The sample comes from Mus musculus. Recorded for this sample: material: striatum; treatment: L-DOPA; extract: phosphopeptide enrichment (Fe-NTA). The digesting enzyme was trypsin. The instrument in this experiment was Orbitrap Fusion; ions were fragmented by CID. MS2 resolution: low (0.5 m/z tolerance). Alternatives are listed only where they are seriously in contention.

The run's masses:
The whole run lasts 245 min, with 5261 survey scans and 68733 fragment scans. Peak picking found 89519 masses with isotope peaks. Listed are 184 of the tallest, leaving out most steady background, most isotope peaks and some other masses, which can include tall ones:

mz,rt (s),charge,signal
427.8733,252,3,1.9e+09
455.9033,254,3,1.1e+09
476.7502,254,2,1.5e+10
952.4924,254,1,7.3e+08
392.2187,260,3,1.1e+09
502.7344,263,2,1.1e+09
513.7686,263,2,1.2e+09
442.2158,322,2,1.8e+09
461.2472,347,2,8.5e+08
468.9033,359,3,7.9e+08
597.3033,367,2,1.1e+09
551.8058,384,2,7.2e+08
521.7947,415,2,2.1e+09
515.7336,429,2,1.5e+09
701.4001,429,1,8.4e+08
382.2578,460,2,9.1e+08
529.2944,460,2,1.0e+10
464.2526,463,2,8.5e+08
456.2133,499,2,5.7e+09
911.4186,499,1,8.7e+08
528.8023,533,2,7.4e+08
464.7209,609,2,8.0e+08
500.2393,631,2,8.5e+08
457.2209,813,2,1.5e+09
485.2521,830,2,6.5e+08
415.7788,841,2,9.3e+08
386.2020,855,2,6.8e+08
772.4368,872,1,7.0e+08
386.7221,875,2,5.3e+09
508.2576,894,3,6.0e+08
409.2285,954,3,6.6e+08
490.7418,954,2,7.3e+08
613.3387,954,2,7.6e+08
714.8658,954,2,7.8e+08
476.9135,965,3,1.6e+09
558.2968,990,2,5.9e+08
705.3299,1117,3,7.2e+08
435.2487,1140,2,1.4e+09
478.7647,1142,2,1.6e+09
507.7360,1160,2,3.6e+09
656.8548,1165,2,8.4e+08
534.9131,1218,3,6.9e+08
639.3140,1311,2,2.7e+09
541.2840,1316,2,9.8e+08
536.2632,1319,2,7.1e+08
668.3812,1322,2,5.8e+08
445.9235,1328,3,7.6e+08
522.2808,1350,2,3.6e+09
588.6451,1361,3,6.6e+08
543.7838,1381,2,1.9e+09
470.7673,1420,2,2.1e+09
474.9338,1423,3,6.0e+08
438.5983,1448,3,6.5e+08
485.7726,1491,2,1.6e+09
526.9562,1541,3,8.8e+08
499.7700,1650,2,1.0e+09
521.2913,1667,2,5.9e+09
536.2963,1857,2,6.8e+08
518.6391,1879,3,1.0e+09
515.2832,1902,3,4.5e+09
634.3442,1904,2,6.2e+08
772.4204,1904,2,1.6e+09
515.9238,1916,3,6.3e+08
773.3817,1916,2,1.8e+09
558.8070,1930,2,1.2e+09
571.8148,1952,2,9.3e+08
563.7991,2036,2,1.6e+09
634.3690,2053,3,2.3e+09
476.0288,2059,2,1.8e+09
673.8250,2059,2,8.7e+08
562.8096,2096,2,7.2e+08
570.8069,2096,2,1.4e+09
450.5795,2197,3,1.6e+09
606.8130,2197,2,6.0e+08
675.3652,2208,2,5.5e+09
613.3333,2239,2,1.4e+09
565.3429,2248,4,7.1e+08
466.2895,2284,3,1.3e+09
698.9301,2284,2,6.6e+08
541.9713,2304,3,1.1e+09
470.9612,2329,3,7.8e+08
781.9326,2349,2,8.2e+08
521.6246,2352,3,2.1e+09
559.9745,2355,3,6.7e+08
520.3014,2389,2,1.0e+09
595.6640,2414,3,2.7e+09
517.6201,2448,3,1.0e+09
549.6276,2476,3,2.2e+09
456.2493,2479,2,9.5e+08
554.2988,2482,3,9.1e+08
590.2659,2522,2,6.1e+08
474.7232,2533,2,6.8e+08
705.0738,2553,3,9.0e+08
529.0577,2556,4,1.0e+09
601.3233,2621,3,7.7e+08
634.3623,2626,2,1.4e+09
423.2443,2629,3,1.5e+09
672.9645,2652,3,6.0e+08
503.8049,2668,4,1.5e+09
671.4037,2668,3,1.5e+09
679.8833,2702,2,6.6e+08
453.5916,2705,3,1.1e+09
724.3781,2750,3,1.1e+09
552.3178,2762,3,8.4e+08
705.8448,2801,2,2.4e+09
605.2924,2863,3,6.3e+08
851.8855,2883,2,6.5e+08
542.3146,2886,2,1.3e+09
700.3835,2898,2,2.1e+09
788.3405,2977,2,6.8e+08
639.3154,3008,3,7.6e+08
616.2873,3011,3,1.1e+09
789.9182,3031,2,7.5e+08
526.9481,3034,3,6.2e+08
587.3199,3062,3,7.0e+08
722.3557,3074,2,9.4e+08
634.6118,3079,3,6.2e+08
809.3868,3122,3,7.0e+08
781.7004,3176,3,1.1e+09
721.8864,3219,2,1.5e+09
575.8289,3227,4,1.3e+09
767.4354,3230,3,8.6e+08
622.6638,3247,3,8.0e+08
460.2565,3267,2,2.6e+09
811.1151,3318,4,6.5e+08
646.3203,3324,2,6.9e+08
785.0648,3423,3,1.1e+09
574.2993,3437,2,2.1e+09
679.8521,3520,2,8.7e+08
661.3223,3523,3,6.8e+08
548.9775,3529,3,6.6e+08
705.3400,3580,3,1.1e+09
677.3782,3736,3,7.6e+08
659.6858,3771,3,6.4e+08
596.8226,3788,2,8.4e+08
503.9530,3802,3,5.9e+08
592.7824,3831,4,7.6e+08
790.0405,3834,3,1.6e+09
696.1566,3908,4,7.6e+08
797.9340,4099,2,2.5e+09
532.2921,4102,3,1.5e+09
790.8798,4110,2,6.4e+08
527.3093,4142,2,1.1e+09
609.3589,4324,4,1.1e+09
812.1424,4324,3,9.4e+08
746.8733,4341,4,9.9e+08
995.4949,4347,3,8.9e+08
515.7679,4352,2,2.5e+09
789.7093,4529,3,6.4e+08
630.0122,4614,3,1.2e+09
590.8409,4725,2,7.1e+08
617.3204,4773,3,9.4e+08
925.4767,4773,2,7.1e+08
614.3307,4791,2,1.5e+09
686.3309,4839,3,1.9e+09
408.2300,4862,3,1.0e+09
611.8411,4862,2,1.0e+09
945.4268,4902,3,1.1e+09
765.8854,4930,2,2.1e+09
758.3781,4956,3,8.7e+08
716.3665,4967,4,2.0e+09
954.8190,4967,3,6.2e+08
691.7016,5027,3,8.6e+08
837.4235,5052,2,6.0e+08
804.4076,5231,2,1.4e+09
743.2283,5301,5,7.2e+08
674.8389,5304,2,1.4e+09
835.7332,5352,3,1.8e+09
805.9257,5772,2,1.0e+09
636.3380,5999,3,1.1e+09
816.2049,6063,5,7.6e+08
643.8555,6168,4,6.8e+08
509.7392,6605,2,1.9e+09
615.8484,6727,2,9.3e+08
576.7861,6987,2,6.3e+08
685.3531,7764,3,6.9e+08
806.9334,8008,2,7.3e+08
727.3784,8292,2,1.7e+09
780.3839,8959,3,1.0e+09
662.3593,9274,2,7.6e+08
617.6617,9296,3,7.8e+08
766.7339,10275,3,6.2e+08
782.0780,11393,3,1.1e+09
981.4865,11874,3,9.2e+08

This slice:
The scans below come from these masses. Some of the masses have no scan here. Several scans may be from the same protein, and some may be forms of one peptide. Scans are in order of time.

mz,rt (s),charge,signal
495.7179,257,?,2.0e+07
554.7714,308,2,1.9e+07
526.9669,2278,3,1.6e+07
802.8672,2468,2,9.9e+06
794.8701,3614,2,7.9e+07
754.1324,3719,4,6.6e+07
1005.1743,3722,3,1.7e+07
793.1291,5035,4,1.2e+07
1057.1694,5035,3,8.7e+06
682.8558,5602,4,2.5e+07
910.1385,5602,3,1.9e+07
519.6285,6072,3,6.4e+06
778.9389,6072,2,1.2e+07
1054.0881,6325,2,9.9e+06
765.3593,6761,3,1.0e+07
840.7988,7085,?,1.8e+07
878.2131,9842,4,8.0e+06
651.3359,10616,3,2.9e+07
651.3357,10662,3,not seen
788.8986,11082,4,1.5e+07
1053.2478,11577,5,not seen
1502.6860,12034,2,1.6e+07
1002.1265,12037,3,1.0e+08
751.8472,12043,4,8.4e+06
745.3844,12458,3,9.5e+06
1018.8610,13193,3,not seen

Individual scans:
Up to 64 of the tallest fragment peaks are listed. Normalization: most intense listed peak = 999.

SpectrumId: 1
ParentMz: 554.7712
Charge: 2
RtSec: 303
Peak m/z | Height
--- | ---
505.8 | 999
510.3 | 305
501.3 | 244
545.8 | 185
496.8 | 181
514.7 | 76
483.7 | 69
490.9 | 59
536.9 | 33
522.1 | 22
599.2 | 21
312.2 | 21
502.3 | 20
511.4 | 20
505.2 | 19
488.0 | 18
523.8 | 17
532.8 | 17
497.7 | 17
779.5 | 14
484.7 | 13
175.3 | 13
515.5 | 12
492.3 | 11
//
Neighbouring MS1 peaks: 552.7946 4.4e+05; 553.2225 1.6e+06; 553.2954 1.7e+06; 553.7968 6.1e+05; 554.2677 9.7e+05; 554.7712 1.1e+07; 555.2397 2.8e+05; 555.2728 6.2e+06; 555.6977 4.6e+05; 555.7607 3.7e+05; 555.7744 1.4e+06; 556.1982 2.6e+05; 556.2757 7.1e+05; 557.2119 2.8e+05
Rank 1: [+229.1629]-TST[+79.9663]PTHR (medium, 75%); else [+229.1629]-TS[+79.9663]TPTHR (very low, 10%); else [+229.1629]-T[+79.9663]STPTHR (very low, 10%)
Source protein: Oxysterol-binding protein (Osbpl6, Q5DTM2)
Assigned peaks (top candidate): 312.2 y(2), 501.3 b(3)-98, 502.3 b(3)-98+i, 505.8 precursor-98^2, 510.3 y(4), 511.4 y(4)+i, 545.8 precursor-18^2, 599.2 b(3)

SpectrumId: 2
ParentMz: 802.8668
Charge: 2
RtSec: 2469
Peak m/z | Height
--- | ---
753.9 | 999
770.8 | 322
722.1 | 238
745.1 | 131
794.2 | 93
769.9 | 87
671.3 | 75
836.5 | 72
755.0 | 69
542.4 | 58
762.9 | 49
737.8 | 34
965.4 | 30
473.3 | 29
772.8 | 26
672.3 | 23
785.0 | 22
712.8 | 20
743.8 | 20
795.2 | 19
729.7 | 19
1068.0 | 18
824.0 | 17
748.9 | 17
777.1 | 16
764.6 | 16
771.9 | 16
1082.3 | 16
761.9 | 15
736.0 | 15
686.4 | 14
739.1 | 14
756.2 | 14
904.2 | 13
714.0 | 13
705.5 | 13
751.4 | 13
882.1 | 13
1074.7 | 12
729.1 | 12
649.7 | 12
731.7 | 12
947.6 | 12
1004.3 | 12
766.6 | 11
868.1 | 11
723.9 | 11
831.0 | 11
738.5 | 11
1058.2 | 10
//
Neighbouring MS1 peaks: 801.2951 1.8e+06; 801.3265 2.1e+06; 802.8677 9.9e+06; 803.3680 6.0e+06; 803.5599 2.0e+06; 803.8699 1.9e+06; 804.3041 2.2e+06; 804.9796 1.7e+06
Rank 1: [+229.1629]-NES[+79.9663]EPSEM[+15.9949]K[+229.1629] (high, 98%)
Source protein: Rho GTPase-activating protein 32 (Arhgap32, Q811P8)
Assigned peaks: 473.3 b(2), 542.4 b(3)-98, 671.3 b(4)-98, 672.3 b(4)-98+i, 753.9 precursor-98^2, 794.2 precursor-18^2, 836.5 y(5), 965.4 y(6)

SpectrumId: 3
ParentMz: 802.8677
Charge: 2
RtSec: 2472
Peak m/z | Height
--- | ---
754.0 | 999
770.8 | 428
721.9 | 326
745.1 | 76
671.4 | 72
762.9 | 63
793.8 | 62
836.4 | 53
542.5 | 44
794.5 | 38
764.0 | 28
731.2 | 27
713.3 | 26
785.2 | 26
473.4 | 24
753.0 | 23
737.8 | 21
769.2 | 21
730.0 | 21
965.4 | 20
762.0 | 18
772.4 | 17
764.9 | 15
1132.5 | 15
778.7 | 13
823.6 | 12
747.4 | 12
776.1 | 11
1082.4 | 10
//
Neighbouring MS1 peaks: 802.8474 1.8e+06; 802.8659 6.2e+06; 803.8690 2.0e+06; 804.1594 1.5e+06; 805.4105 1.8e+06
Rank 1: [+229.1629]-NES[+79.9663]EPSEM[+15.9949]K[+229.1629] (high, 99%)
Source protein: Rho GTPase-activating protein 32 (Arhgap32, Q811P8)
Assigned peaks: 473.4 b(2), 542.5 b(3)-98, 671.4 b(4)-98, 754.0 precursor-98^2, 769.2 b(4), 793.8 precursor-18^2, 836.4 y(5), 1082.4 b(7)

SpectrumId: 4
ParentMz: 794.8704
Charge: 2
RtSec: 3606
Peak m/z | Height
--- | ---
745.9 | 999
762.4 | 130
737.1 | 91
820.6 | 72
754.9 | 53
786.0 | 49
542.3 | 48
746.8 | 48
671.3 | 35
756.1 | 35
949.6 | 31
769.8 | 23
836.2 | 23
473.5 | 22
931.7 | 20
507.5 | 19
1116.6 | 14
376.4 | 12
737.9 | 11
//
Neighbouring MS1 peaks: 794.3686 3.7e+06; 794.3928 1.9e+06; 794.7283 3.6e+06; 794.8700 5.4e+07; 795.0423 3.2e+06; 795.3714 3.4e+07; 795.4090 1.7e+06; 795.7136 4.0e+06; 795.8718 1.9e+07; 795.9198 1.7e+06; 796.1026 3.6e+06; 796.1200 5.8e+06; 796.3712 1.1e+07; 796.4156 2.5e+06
Compared with scan 2, the neutral mass is about 15.99 Da lighter. The peaks in common include that scan's b(2). Shifted by that mass: that scan's y(5) to 820.6, y(6) to 949.6.
Rank 1: [+229.1629]-NES[+79.9663]EPSEMK[+229.1629] (high, 99%)
Source protein: Rho GTPase-activating protein 32 (Arhgap32, Q811P8)
Assigned peaks: 376.4 y(1), 473.5 b(2), 507.5 y(2), 542.3 b(3)-98, 671.3 b(4)-98, 745.9 precursor-98^2, 786.0 precursor-18^2, 820.6 y(5), 931.7 y(6)-18, 949.6 y(6)

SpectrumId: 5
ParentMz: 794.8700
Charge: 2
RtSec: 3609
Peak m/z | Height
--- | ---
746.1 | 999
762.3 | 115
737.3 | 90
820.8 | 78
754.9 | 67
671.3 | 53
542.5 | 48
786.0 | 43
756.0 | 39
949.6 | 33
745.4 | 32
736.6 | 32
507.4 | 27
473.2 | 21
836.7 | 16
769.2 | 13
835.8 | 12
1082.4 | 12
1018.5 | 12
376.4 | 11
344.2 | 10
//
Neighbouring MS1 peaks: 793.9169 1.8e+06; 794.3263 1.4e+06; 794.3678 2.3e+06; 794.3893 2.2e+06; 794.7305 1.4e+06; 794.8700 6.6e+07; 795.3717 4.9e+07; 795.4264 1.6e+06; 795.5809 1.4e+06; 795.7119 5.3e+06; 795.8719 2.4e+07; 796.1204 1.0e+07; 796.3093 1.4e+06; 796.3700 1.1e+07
The same precursor as scan 4 and at about the same time. The peaks in common include scan 4's b(2), y(1), y(2) and y(6).
Rank 1: [+229.1629]-NES[+79.9663]EPSEMK[+229.1629] (high, 99%)
Source protein: Rho GTPase-activating protein 32 (Arhgap32, Q811P8)
Assigned peaks: 344.2 b(1), 376.4 y(1), 473.2 b(2), 507.4 y(2), 542.5 b(3)-98, 671.3 b(4)-98, 746.1 precursor-98^2, 786.0 precursor-18^2, 949.6 y(6), 1018.5 y(7)-98, 1082.4 b(7)

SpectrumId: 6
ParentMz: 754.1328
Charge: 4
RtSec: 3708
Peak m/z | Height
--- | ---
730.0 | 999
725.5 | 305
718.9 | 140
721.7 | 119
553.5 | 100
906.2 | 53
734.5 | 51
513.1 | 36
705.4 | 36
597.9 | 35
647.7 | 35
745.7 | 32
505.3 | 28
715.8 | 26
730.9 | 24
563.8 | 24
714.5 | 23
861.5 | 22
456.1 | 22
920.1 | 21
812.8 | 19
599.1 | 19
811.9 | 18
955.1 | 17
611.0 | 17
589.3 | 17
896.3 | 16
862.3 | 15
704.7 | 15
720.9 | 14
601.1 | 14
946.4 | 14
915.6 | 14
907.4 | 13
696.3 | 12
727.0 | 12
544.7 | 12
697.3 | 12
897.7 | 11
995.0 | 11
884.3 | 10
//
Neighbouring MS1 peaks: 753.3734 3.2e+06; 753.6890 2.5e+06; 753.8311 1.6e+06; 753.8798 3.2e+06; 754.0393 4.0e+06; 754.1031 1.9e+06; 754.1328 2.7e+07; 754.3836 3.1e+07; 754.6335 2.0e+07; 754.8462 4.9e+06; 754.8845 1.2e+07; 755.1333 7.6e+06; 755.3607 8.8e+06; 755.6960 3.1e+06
Rank 1: [+229.1629]-RPEAVQNTS[+79.9663]VDASEDQK[+229.1629]DEK[+229.1629] (medium, 75%); else [+229.1629]-RPEAVQNT[+79.9663]SVDASEDQK[+229.1629]DEK[+229.1629] (very low, 25%)
Source protein: cGMP-dependent 3',5'-cyclic phosphodiesterase (Pde2a, Q922S4)
Assigned peaks (top candidate): 456.1 b(6)^2, 505.3 y(2), 553.5 y(5)^2, 647.7 b(10)-98^2, 718.9 y(8)^2, 730.0 precursor-98^4, 861.5 y(11)^2, 906.2 b(15)-98^2

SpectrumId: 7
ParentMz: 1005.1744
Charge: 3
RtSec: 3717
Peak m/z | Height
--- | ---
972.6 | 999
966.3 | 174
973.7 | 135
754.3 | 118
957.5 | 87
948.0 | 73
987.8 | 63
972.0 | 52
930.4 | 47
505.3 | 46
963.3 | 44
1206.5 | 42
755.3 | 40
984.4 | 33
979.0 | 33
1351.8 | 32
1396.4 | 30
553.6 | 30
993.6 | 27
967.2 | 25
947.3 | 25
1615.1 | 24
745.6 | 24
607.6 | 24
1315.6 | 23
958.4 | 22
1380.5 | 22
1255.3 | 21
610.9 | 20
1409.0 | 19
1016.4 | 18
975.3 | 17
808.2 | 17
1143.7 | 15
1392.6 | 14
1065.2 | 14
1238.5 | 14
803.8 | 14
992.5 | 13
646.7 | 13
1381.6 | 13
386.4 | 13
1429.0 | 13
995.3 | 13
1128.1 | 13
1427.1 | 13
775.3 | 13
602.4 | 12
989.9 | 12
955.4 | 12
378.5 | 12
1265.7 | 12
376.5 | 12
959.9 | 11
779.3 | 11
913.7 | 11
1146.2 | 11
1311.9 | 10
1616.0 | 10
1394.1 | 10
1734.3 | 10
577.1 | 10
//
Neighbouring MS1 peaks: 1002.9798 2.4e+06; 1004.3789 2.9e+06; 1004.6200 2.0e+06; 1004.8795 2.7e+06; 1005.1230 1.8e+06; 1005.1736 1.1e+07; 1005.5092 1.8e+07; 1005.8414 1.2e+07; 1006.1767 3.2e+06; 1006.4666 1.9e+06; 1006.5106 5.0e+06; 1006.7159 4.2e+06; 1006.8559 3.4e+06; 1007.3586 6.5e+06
Rank 1: [+229.1629]-RPEAVQNTS[+79.9663]VDASEDQK[+229.1629]DEK[+229.1629] (low, 45%); else [+229.1629]-RPEAVQNT[+79.9663]SVDASEDQK[+229.1629]DEK[+229.1629] (very low, 25%); else [+229.1629]-RPEAVQNTSVDAS[+79.9663]EDQK[+229.1629]DEK[+229.1629] (very low, 25%)
Source protein: cGMP-dependent 3',5'-cyclic phosphodiesterase (Pde2a, Q922S4)
Assigned peaks (top candidate): 505.3 y(2), 553.6 y(5)^2, 754.3 b(11)^2 or y(9)^2, 972.6 precursor-98^3, 1206.5 b(18)-98^2, 1255.3 b(18)^2

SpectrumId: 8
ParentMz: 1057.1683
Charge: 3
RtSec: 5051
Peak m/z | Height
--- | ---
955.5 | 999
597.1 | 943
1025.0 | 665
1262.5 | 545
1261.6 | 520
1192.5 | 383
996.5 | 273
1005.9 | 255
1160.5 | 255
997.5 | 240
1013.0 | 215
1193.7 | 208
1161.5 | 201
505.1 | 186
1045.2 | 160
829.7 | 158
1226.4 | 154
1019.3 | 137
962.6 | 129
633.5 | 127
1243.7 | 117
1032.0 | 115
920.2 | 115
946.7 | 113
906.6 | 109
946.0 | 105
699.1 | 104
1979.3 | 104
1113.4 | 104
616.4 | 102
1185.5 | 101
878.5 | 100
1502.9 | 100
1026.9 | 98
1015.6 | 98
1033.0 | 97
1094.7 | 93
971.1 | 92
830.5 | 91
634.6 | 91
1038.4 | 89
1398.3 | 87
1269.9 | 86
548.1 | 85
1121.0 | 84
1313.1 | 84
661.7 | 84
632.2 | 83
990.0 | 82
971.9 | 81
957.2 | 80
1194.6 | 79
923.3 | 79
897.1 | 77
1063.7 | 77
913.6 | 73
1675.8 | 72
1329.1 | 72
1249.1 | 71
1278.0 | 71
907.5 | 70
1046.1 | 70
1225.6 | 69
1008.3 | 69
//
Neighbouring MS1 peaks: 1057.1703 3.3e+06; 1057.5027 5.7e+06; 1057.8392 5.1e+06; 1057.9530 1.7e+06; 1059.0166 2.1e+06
Rank 1: [+229.1629]-DAEAGGSQSQTPGSTASSEPVS[+79.9663]PVQEK[+229.1629] (high, 99%)
Source protein: Rho GTPase-activating protein 32 (Arhgap32, Q811P8)
Assigned peaks: 505.1 y(2), 548.1 y(8)-98^2 or y(7)^2, 597.1 y(8)^2, 633.5 y(3), 906.6 y(15)^2, 946.0 y(16)-18^2, 996.5 y(6), 1005.9 y(17)^2, 1038.4 b(20)^2, 1113.4 y(19)^2, 1160.5 b(10), 1161.5 b(10)+i, 1192.5 y(8), 1193.7 y(8)+i, 1249.1 y(22)^2, 1261.6 b(11), 1278.0 y(23)^2, 1313.1 y(24)^2, 1329.1 y(25)-98^2

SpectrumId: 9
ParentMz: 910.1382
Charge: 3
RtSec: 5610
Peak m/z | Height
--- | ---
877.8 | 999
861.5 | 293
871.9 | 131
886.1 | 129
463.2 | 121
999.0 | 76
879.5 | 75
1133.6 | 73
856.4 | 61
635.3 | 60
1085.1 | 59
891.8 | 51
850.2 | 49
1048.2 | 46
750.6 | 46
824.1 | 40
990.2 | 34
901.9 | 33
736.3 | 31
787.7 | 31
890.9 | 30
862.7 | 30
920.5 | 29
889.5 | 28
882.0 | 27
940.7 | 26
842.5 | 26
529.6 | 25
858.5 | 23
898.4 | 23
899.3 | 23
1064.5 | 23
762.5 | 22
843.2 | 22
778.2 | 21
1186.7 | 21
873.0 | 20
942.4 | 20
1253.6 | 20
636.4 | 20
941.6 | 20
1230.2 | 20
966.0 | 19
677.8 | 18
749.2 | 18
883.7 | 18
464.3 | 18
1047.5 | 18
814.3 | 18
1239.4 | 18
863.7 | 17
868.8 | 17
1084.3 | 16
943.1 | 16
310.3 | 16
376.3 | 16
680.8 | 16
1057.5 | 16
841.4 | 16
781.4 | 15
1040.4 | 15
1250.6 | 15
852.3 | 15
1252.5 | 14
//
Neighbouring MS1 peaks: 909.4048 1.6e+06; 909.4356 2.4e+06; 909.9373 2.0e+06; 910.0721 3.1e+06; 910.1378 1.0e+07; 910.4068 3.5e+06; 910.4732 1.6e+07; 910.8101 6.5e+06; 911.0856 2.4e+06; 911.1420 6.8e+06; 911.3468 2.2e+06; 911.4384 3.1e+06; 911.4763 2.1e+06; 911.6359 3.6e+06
Rank 1: [+229.1629]-SAK[+229.1629]S[+79.9663]EESLTSLHAVDGDSK[+229.1629] (very low, 30%); else [+229.1629]-SAK[+229.1629]SEES[+79.9663]LTSLHAVDGDSK[+229.1629] (very low, 30%); else [+229.1629]-S[+79.9663]AK[+229.1629]SEESLTSLHAVDGDSK[+229.1629] (very low, 15%); else [+229.1629]-SAK[+229.1629]SEESLTS[+79.9663]LHAVDGDSK[+229.1629] (very low, 10%); else other (very low, 15%)
Source protein: Rho GTPase-activating protein 32 (Arhgap32, Q811P8)
Assigned peaks (top candidate): 463.2 y(2), 464.3 y(2)+i, 635.3 y(4), 636.4 y(4)+i, 787.7 b(11)-98^2, 877.8 precursor-98^3, 891.8 b(13)-98^2, 920.5 y(7), 990.2 b(14)^2, 1133.6 b(17)^2

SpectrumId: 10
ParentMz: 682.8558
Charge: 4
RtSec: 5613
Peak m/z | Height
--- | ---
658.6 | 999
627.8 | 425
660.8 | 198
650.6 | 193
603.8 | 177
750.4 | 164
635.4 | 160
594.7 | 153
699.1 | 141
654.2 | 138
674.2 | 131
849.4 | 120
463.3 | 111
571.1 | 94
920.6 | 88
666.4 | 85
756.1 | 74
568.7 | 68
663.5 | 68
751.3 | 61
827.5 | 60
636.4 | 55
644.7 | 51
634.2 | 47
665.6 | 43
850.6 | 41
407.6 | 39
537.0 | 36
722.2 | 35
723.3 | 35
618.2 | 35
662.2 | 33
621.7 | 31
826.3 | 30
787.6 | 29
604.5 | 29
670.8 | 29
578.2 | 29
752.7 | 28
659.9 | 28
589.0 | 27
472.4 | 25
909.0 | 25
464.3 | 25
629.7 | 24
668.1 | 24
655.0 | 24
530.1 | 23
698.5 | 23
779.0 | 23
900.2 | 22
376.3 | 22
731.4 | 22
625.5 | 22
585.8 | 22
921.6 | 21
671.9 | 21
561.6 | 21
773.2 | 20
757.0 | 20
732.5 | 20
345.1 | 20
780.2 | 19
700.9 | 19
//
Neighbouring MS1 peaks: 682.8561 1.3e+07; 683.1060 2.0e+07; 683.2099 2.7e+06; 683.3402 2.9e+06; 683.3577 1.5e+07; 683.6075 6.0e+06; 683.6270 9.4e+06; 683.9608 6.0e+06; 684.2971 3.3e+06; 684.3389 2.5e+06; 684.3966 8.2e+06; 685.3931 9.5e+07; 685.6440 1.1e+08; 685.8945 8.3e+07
Rank 1: [+229.1629]-SAK[+229.1629]S[+79.9663]EESLTSLHAVDGDSK[+229.1629] (very low, 35%); else [+229.1629]-S[+79.9663]AK[+229.1629]SEESLTSLHAVDGDSK[+229.1629] (very low, 35%); else [+229.1629]-SAK[+229.1629]SEESLTS[+79.9663]LHAVDGDSK[+229.1629] (very low, 15%); else [+229.1629]-SAK[+229.1629]SEESLT[+79.9663]SLHAVDGDSK[+229.1629] (very low, 10%)
Source protein: Rho GTPase-activating protein 32 (Arhgap32, Q811P8)
Assigned peaks (top candidate): 463.3 y(2), 464.3 y(2)+i, 472.4 b(5)-98^2, 537.0 b(6)-98^2, 603.8 b(12)^3, 635.4 y(4), 636.4 y(4)+i, 658.6 precursor-98^4, 666.4 b(15)-98^3, 699.1 b(15)^3, 750.4 y(5), 751.3 y(5)+i, 787.6 b(11)-98^2, 849.4 y(6), 850.6 y(6)+i, 909.0 y(15)^2, 920.6 y(7), 921.6 y(7)+i

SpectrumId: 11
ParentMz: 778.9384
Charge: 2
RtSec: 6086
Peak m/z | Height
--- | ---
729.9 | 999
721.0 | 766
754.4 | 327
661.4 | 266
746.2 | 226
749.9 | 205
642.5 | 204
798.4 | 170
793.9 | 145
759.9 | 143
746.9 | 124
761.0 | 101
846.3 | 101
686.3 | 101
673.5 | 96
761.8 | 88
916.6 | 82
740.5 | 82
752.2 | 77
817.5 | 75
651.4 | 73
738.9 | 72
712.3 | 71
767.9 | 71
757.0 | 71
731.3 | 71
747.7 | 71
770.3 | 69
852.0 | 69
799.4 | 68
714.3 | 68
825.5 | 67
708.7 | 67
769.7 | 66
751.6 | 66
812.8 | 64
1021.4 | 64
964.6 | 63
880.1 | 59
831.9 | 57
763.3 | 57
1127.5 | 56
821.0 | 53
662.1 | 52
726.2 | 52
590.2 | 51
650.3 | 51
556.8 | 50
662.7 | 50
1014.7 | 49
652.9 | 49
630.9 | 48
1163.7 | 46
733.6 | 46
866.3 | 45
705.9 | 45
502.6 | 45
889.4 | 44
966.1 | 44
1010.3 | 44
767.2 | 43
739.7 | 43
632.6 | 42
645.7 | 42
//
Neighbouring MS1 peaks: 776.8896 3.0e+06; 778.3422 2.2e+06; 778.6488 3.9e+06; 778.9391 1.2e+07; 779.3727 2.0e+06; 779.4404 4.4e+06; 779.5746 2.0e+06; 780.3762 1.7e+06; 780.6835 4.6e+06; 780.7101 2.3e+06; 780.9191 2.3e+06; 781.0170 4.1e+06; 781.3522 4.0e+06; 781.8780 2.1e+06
Rank 1: [+229.1629]-SLLVSS[+79.9663]PSTK[+229.1629] (fairly high, 90%); else [+229.1629]-SLLVS[+79.9663]SPSTK[+229.1629] (very low, 5%)
Source protein: Rho GTPase-activating protein 32 (Arhgap32, Q811P8)
Assigned peaks (top candidate): 642.5 b(4), 661.4 y(4), 729.9 precursor-98^2, 798.4 b(6)-98, 799.4 b(6)-98+i, 817.5 y(6)-98, 916.6 y(7)-98, 1014.7 y(7), 1163.7 b(9)-18

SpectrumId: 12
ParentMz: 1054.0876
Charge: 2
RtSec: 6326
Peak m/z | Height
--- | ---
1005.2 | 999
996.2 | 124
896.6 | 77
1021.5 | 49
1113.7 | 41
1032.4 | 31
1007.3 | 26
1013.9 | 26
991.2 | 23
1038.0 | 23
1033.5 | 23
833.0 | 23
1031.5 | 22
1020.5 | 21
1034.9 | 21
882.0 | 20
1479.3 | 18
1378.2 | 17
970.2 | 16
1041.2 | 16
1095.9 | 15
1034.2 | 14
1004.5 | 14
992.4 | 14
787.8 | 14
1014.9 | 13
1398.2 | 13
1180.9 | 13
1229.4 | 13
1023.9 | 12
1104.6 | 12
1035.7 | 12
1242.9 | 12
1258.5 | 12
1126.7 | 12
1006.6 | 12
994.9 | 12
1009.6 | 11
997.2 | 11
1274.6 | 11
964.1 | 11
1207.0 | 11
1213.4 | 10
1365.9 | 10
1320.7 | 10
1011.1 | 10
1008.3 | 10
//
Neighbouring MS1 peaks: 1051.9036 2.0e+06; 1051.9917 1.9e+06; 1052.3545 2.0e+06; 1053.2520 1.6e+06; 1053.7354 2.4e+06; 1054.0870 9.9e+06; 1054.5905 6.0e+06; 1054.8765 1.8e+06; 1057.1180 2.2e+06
Rank 1: [+229.1629]-DVINRS[+79.9663]PTQLQLGK[+229.1629] (low, 60%); else other (low, 40%)
Source protein: Rho GTPase-activating protein 32 (Arhgap32, Q811P8), if the peptide is right
Assigned peaks: 882.0 y(13)^2, 896.6 b(6)-98, 1005.2 precursor-98^2, 1113.7 y(8)

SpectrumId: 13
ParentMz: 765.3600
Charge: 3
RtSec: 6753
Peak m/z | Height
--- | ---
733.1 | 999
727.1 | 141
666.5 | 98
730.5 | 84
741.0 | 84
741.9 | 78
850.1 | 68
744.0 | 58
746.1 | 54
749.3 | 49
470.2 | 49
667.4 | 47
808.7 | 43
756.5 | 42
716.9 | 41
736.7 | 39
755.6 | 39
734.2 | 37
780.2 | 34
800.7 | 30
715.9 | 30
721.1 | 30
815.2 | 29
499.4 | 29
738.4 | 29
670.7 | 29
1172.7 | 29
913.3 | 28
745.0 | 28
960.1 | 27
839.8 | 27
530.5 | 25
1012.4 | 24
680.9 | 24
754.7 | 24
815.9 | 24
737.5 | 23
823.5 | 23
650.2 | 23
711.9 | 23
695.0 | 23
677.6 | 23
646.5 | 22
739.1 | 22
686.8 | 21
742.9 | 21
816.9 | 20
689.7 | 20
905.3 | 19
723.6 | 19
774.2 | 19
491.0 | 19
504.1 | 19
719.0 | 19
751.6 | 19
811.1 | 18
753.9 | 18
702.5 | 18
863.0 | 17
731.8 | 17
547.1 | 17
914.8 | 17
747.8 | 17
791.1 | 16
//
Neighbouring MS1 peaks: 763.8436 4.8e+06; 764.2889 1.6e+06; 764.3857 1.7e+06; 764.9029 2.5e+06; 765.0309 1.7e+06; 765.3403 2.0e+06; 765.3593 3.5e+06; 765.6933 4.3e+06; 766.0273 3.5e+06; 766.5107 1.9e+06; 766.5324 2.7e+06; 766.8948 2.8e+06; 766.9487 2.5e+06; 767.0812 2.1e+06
Rank 1: [+229.1629]-AES[+79.9663]FPGHSC[+57.0215]GFAAPVPPTR (low, 50%); else [+229.1629]-AESFPGHS[+79.9663]C[+57.0215]GFAAPVPPTR (low, 50%)
Source protein: Rho GTPase-activating protein 32 (Arhgap32, Q811P8)
Assigned peaks (top candidate): 470.2 y(4), 499.4 b(3)-98, 666.5 y(6), 667.4 y(6)+i, 695.0 b(11)-98^2, 727.1 y(14)^2, 730.5 b(12)-98^2, 733.1 precursor-98^3, 1012.4 y(10), 1172.7 y(11)

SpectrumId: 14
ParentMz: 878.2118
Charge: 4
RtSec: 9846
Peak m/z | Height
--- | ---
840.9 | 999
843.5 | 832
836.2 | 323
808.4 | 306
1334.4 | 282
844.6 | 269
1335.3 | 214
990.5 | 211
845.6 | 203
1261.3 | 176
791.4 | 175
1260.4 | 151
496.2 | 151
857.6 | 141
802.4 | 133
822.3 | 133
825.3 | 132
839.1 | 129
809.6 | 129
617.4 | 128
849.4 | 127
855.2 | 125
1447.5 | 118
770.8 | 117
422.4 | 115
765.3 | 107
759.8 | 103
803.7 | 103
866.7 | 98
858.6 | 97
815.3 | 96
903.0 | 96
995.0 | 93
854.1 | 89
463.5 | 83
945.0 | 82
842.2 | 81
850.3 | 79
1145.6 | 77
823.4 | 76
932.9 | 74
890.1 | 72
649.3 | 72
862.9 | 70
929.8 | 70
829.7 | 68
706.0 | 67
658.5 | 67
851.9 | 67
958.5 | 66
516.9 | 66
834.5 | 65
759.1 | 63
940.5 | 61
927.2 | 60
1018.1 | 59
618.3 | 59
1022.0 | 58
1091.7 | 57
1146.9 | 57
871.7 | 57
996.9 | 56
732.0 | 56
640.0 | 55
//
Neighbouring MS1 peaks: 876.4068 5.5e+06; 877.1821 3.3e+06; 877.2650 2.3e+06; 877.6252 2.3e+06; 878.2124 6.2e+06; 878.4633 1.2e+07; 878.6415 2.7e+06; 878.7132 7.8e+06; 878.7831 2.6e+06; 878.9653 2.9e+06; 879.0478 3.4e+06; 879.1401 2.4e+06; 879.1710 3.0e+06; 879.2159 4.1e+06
Rank 1: [+229.1629]-K[+229.1629]AVGSMPTAGSAGS[+79.9663]VPENLNLFPEPGSK[+229.1629] (medium, 65%); else [+229.1629]-K[+229.1629]AVGSMPTAGS[+79.9663]AGSVPENLNLFPEPGSK[+229.1629] (very low, 15%); else other (very low, 20%)
Source protein: Stromal membrane-associated protein 2 (Smap2, Q7TN29)
Assigned peaks (top candidate): 422.4 y(6)^2, 463.5 y(2), 516.9 b(6)^2, 617.4 y(4), 618.3 y(4)+i, 658.5 b(2), 759.1 b(12)^2, 822.3 b(14)-98^2, 836.2 y(13)^2, 843.5 y(6), 844.6 y(6)+i, 854.1 precursor-98^4, 871.7 b(15)-98^2, 990.5 y(7), 1091.7 y(20)-98^2, 1334.4 b(22)^2, 1447.5 b(24)^2

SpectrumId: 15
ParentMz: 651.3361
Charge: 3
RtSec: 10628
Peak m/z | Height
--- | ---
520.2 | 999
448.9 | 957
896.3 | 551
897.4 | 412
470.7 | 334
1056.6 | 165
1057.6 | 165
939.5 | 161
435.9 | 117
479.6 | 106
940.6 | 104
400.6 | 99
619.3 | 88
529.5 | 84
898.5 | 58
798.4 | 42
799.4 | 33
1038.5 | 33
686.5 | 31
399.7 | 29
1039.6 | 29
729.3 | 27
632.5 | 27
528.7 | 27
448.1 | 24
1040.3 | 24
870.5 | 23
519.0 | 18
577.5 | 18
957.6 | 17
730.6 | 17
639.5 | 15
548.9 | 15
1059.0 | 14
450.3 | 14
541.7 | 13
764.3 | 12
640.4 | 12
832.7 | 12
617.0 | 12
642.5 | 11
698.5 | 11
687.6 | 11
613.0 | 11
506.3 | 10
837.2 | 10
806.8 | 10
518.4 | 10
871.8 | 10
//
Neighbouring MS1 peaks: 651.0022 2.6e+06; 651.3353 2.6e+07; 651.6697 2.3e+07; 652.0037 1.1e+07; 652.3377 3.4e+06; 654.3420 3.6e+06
Rank 1: [+229.1629]-DLDLLASVPS[+79.9663]PSSVSR (fairly high, 90%); else [+229.1629]-DLDLLASVPSPS[+79.9663]SVSR (very low, 5%)
Source protein: Stromal membrane-associated protein 2 (Smap2, Q7TN29)
Assigned peaks (top candidate): 399.7 y(8)-98^2, 400.6 y(7)^2 or b(5)^2, 435.9 b(6)^2, 448.1 y(4), 448.9 y(8)^2, 479.6 b(7)^2, 520.2 b(8)-18^2, 632.5 y(6), 686.5 b(4), 687.6 b(4)+i, 798.4 y(8)-98, 870.5 b(6), 896.3 y(8), 939.5 b(7)-18, 940.6 b(7)-18+i, 1038.5 b(8)-18, 1056.6 b(8)

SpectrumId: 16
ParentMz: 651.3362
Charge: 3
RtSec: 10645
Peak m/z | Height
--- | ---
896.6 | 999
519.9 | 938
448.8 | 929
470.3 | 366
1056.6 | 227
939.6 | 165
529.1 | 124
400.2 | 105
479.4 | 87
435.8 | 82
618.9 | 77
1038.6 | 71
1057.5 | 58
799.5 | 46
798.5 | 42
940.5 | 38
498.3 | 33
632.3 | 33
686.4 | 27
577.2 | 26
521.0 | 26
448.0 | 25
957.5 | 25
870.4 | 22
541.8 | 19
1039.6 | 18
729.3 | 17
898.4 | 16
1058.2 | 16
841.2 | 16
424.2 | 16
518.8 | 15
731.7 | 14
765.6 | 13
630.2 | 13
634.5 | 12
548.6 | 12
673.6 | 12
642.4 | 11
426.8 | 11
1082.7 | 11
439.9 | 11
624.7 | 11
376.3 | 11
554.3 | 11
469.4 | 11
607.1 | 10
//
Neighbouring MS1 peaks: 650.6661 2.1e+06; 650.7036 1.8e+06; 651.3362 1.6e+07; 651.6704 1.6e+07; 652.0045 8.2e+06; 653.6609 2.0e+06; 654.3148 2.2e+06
The same precursor as scan 15 and at about the same time. Recurring here: scan 15's b(4), b(6), b(6)^2, b(7)^2, b(8), y(6) and y(8)^2.
Rank 1: [+229.1629]-DLDLLASVPS[+79.9663]PSSVSR (fairly high, 90%)
Source protein: Stromal membrane-associated protein 2 (Smap2, Q7TN29)
Assigned peaks: 435.8 b(6)^2, 448.8 y(8)^2, 479.4 b(7)^2, 498.3 y(9)^2, 519.9 b(8)-18^2, 529.1 b(8)^2, 632.3 y(6), 686.4 b(4), 798.5 y(8)-98, 799.5 b(5), 870.4 b(6), 939.6 b(7)-18, 940.5 b(7)-18+i, 957.5 b(7), 1038.6 b(8)-18, 1039.6 b(8)-18+i, 1056.6 b(8), 1057.5 b(8)+i

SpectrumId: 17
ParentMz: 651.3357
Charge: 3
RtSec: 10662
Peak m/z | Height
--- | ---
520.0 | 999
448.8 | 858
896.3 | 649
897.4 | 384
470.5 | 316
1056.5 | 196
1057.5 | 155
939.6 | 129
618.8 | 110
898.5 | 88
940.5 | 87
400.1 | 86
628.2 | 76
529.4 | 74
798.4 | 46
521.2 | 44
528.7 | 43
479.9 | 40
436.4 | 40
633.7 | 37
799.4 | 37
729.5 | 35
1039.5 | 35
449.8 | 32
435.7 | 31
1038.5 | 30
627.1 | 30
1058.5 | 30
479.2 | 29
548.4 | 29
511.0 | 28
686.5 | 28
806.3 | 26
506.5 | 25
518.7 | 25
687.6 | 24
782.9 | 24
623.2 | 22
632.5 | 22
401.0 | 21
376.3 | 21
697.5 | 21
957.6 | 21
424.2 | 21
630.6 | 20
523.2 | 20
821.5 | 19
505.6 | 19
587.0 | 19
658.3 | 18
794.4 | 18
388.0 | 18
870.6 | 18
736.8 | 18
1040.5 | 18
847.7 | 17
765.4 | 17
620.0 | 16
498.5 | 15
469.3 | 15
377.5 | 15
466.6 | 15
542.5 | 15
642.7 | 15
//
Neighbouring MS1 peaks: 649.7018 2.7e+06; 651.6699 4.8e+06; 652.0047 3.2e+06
Same precursor as scan 15. Recurring here: scan 15's b(4), b(8), y(6), y(8) and y(8)^2.
Rank 1: [+229.1629]-DLDLLASVPS[+79.9663]PSSVSR (medium, 80%); else [+229.1629]-DLDLLASVPSPS[+79.9663]SVSR (very low, 5%); else other (very low, 15%)
Source protein: Stromal membrane-associated protein 2 (Smap2, Q7TN29)
Assigned peaks (top candidate): 448.8 y(8)^2, 520.0 b(8)-18^2, 618.8 precursor-98^3, 632.5 y(6), 633.7 y(12)^2, 686.5 b(4), 798.4 y(8)-98, 896.3 y(8), 897.4 y(8)+i, 939.6 b(7)-18, 940.5 b(7)-18+i, 957.6 b(7), 1038.5 b(8)-18, 1056.5 b(8), 1057.5 b(8)+i

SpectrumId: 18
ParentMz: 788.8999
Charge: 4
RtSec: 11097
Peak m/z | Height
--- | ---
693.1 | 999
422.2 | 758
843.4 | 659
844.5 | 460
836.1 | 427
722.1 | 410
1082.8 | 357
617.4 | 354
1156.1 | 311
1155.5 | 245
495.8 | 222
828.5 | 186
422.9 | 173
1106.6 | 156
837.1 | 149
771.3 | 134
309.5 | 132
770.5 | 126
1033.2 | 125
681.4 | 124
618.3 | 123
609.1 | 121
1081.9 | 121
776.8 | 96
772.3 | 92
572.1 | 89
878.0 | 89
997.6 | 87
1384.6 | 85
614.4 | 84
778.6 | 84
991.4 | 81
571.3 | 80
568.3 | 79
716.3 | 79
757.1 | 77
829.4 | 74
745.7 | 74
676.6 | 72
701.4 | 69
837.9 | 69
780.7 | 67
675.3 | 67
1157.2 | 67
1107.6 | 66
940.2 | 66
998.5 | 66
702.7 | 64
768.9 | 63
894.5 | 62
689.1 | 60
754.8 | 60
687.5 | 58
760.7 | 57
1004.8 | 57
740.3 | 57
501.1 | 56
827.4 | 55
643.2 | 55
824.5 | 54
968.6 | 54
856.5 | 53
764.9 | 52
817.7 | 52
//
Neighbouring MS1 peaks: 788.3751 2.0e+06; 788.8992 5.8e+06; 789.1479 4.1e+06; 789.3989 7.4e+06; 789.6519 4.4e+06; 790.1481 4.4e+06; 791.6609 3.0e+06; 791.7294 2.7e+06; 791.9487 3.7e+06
Rank 1: [+229.1629]-AVGSMPTAGS[+79.9663]AGSVPENLNLFPEPGSK[+229.1629] (medium, 75%); else [+229.1629]-AVGSMPT[+79.9663]AGSAGSVPENLNLFPEPGSK[+229.1629] (very low, 10%); else [+229.1629]-AVGSMPTAGSAGS[+79.9663]VPENLNLFPEPGSK[+229.1629] (very low, 5%)
Source protein: Stromal membrane-associated protein 2 (Smap2, Q7TN29)
Assigned peaks (top candidate): 309.5 y(4)^2, 422.2 y(6)^2, 495.8 y(7)^2, 617.4 y(4), 618.3 y(4)+i, 643.2 b(13)-98^2, 675.3 b(5), 693.1 b(14)-98^2, 836.1 y(13)^2, 843.4 y(6), 844.5 y(6)+i, 968.6 b(18)^2, 1033.2 b(20)-98^2, 1081.9 b(20)^2, 1106.6 b(21)-98^2, 1155.5 b(21)^2 or b(22)-98^2, 1384.6 b(14)-98

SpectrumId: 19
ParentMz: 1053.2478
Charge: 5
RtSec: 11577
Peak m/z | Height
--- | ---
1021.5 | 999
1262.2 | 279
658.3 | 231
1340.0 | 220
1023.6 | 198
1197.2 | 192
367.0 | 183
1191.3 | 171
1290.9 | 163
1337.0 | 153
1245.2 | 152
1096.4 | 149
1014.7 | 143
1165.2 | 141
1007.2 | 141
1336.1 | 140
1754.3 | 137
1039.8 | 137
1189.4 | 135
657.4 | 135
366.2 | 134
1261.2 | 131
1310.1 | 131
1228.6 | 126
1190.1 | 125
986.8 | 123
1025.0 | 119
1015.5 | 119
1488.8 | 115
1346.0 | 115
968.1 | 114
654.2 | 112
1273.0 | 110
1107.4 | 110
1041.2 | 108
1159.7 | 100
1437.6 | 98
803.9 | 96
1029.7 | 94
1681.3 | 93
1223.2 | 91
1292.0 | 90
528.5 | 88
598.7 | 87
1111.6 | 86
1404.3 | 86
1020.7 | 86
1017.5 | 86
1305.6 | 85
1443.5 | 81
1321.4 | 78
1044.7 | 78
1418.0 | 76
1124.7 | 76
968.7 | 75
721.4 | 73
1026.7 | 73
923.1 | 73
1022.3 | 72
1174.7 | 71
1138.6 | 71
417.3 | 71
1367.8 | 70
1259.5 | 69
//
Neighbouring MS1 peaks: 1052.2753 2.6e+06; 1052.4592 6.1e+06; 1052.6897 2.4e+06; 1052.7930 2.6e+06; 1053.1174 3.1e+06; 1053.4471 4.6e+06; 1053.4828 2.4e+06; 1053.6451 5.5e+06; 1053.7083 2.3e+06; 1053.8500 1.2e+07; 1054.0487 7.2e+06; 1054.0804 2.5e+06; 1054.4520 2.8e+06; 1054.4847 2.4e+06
Rank 1: no peptide assigned

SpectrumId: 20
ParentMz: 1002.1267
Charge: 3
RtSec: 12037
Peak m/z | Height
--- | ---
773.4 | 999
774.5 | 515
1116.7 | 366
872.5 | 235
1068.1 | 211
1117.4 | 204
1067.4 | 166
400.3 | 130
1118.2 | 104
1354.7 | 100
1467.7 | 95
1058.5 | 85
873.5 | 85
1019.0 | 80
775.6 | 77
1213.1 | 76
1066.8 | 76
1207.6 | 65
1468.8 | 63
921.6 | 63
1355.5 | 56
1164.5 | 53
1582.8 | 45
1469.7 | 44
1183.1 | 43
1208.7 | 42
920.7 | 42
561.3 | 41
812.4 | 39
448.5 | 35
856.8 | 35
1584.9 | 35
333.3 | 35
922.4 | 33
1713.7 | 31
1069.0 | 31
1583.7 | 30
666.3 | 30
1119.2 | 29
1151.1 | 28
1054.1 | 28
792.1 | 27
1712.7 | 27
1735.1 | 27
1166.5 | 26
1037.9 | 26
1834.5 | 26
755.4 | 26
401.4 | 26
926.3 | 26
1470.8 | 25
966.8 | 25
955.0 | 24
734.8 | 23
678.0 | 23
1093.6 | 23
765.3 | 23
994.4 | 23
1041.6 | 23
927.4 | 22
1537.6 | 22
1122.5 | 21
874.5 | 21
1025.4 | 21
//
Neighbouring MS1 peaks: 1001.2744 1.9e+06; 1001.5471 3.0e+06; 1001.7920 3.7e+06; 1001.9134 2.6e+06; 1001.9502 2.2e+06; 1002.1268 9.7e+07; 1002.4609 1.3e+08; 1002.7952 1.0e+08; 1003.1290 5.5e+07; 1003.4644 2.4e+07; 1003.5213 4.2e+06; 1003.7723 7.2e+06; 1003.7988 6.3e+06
Rank 1: [+229.1629]-GLPSNNS[+79.9663]LDFLDEEYEVPDLDGTR (fairly high, 85%); else [+229.1629]-GLPS[+79.9663]NNSLDFLDEEYEVPDLDGTR (very low, 10%)
Source protein: cGMP-dependent 3',5'-cyclic phosphodiesterase (Pde2a, Q922S4)
Assigned peaks (top candidate): 333.3 y(3), 400.3 b(2), 401.4 b(2)+i, 561.3 y(5), 755.4 y(7)-18, 773.4 y(7), 774.5 y(7)+i, 792.1 b(12)^2, 812.4 b(6), 872.5 y(8), 873.5 y(8)+i, 1067.4 b(16)^2 or b(17)-98^2, 1116.7 b(17)^2, 1164.5 y(10), 1207.6 b(9), 1208.7 b(9)+i, 1354.7 b(10), 1355.5 b(10)+i, 1467.7 b(11), 1468.8 b(11)+i, 1537.6 y(13), 1582.8 b(12), 1583.7 b(12)+i

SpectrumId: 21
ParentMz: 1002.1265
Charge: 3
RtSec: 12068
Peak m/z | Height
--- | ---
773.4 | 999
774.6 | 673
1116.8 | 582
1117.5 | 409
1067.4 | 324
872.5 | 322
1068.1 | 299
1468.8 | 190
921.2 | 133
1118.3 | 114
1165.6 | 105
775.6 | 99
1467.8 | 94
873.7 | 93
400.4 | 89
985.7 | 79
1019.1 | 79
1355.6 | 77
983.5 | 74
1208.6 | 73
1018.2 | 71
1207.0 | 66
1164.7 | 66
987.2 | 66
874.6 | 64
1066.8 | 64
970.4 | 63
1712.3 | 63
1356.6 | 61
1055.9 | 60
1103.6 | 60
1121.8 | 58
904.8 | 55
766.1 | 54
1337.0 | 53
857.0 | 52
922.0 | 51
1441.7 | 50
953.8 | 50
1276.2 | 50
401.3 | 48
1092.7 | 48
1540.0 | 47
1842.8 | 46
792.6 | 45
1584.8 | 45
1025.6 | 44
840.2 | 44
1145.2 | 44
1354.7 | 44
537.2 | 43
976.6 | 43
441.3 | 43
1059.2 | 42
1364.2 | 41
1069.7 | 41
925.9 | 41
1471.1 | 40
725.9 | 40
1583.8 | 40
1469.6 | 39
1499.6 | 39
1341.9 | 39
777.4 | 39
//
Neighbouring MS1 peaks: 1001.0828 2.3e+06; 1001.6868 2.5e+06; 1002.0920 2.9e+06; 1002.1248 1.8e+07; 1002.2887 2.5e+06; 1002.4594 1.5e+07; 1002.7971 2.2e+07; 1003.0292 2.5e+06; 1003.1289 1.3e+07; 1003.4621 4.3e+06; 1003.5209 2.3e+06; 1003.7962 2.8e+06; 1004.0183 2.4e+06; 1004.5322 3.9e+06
Same precursor as scan 20. A modification may sit on another residue here, which would move the fragments between the two sites. Recurring here: that scan's b(2), b(10), b(11), b(17)^2, y(7), y(8) and y(10).
Rank 1: [+229.1629]-GLPS[+79.9663]NNSLDFLDEEYEVPDLDGTR (low, 50%); else [+229.1629]-GLPSNNS[+79.9663]LDFLDEEYEVPDLDGTR (low, 40%)
Source protein: cGMP-dependent 3',5'-cyclic phosphodiesterase (Pde2a, Q922S4)
Assigned peaks (top candidate): 400.4 b(2), 773.4 y(7), 872.5 y(8), 873.7 y(8)+i, 921.2 b(14)^2, 983.5 y(9)-18, 1018.2 b(16)-98^2, 1067.4 b(16)^2 or b(17)-98^2, 1092.7 b(8), 1116.8 b(17)^2, 1164.7 y(10), 1354.7 b(10), 1467.8 b(11)

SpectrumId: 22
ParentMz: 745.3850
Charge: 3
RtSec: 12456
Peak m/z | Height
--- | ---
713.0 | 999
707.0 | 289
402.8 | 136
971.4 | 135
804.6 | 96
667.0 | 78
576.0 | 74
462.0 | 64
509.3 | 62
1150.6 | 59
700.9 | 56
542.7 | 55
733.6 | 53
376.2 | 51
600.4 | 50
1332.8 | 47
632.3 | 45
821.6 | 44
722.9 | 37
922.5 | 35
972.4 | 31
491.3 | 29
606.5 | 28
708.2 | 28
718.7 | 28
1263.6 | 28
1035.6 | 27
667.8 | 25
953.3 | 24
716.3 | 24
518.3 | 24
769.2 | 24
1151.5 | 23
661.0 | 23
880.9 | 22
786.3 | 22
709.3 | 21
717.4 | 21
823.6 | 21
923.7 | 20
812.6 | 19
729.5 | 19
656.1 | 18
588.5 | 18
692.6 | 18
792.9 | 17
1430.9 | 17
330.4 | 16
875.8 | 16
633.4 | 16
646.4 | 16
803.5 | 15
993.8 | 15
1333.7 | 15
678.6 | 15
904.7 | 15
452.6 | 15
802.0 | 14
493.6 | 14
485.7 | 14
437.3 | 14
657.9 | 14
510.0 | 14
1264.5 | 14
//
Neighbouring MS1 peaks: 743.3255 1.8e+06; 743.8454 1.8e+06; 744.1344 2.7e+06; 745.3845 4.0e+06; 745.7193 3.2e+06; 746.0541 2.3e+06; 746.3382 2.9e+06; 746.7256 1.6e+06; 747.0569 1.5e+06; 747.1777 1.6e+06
Rank 1: [+229.1629]-LSPFFTLDLS[+79.9663]PTDDK[+229.1629] (high, 99%)
Source protein: Rho GTPase-activating protein 32 (Arhgap32, Q811P8)
Assigned peaks: 376.2 y(1), 402.8 y(5)^2, 491.3 y(2), 518.3 b(7)^2, 542.7 y(7)^2, 576.0 b(8)^2, 600.4 y(8)^2, 632.3 b(9)^2, 667.0 b(10)-98^2, 707.0 b(10)-18^2, 713.0 precursor-98^3, 786.3 y(5)-18, 804.6 y(5), 821.6 b(5), 823.6 b(13)-98^2, 880.9 b(14)-98^2, 922.5 b(6), 953.3 y(6)-18, 971.4 y(6), 972.4 y(6)+i, 1035.6 b(7), 1150.6 b(8), 1151.5 b(8)+i, 1263.6 b(9), 1264.5 b(9)+i, 1332.8 b(10)-98, 1333.7 b(10)-98+i

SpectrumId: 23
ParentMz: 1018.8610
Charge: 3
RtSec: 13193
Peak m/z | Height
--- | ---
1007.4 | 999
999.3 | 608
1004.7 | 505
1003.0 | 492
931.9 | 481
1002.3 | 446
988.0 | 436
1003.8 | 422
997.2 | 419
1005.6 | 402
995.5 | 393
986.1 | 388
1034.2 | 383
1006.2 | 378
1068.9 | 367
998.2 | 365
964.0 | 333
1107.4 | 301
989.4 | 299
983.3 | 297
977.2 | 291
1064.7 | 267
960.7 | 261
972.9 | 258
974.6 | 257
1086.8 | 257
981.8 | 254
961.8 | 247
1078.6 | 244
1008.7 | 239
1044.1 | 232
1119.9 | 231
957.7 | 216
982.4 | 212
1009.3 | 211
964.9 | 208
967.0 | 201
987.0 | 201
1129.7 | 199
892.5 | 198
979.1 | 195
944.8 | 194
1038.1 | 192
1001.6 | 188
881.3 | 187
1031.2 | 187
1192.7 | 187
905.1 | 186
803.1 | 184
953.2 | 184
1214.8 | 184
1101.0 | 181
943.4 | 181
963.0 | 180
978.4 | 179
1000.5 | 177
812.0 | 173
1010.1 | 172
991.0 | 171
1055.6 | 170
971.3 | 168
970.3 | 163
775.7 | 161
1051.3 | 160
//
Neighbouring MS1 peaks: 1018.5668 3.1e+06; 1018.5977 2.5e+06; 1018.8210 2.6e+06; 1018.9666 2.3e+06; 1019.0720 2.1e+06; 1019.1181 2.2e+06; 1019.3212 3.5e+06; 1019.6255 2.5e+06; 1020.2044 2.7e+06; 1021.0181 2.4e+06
Rank 1: no peptide assigned

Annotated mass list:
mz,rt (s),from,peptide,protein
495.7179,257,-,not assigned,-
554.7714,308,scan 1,[+229.1629]-TST[+79.9663]PTHR (site uncertain),Osbpl6
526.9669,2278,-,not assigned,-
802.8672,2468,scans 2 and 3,[+229.1629]-NES[+79.9663]EPSEM[+15.9949]K[+229.1629],Arhgap32
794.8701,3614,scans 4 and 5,[+229.1629]-NES[+79.9663]EPSEMK[+229.1629],Arhgap32
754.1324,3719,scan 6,[+229.1629]-RPEAVQNTS[+79.9663]VDASEDQK[+229.1629]DEK[+229.1629] (site uncertain),Pde2a
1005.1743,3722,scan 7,[+229.1629]-RPEAVQNTS[+79.9663]VDASEDQK[+229.1629]DEK[+229.1629] (site uncertain),Pde2a
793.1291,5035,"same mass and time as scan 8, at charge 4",[+229.1629]-DAEAGGSQSQTPGSTASSEPVS[+79.9663]PVQEK[+229.1629],Arhgap32
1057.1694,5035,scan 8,[+229.1629]-DAEAGGSQSQTPGSTASSEPVS[+79.9663]PVQEK[+229.1629],Arhgap32
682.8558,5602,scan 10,[+229.1629]-SAK[+229.1629]S[+79.9663]EESLTSLHAVDGDSK[+229.1629] (site uncertain),Arhgap32
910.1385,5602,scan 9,[+229.1629]-SAK[+229.1629]S[+79.9663]EESLTSLHAVDGDSK[+229.1629] (site uncertain),Arhgap32
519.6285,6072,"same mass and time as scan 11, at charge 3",[+229.1629]-SLLVSS[+79.9663]PSTK[+229.1629] (site uncertain),Arhgap32
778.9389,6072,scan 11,[+229.1629]-SLLVSS[+79.9663]PSTK[+229.1629] (site uncertain),Arhgap32
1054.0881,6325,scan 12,[+229.1629]-DVINRS[+79.9663]PTQLQLGK[+229.1629] (uncertain),"Arhgap32, if the peptide is right"
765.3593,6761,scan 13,[+229.1629]-AES[+79.9663]FPGHSC[+57.0215]GFAAPVPPTR (site uncertain),Arhgap32
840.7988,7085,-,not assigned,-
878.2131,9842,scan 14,[+229.1629]-K[+229.1629]AVGSMPTAGSAGS[+79.9663]VPENLNLFPEPGSK[+229.1629] (site uncertain),Smap2
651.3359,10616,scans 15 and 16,[+229.1629]-DLDLLASVPS[+79.9663]PSSVSR (site uncertain),Smap2
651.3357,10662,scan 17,[+229.1629]-DLDLLASVPS[+79.9663]PSSVSR (site uncertain),Smap2
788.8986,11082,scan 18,[+229.1629]-AVGSMPTAGS[+79.9663]AGSVPENLNLFPEPGSK[+229.1629] (site uncertain),Smap2
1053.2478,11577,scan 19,not assigned,-
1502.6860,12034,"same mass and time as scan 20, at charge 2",[+229.1629]-GLPSNNS[+79.9663]LDFLDEEYEVPDLDGTR (site uncertain),Pde2a
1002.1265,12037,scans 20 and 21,[+229.1629]-GLPSNNS[+79.9663]LDFLDEEYEVPDLDGTR (site uncertain),Pde2a
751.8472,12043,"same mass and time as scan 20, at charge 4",[+229.1629]-GLPSNNS[+79.9663]LDFLDEEYEVPDLDGTR (site uncertain),Pde2a
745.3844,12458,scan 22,[+229.1629]-LSPFFTLDLS[+79.9663]PTDDK[+229.1629],Arhgap32
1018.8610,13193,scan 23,not assigned,-

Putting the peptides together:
- Scans 2, 3, 4, 5, 8, 9, 10, 11, 13 and 22: 6 peptides of Rho GTPase-activating protein 32 (Arhgap32, Q811P8). These scans cover residues 587-596, 680-688, 703-721, 835-876 and 1403-1421 of its 2089 residues. Scan 12 may belong here too.
- Scans 6, 7, 20 and 21: 2 peptides of cGMP-dependent 3',5'-cyclic phosphodiesterase (Pde2a, Q922S4). These scans cover residues 196-215 and 905-928 of its 939 residues.
- Scans 14, 15, 16, 17 and 18: 3 peptides of Stromal membrane-associated protein 2 (Smap2, Q7TN29). These scans cover residues 210-253 of its 428 residues.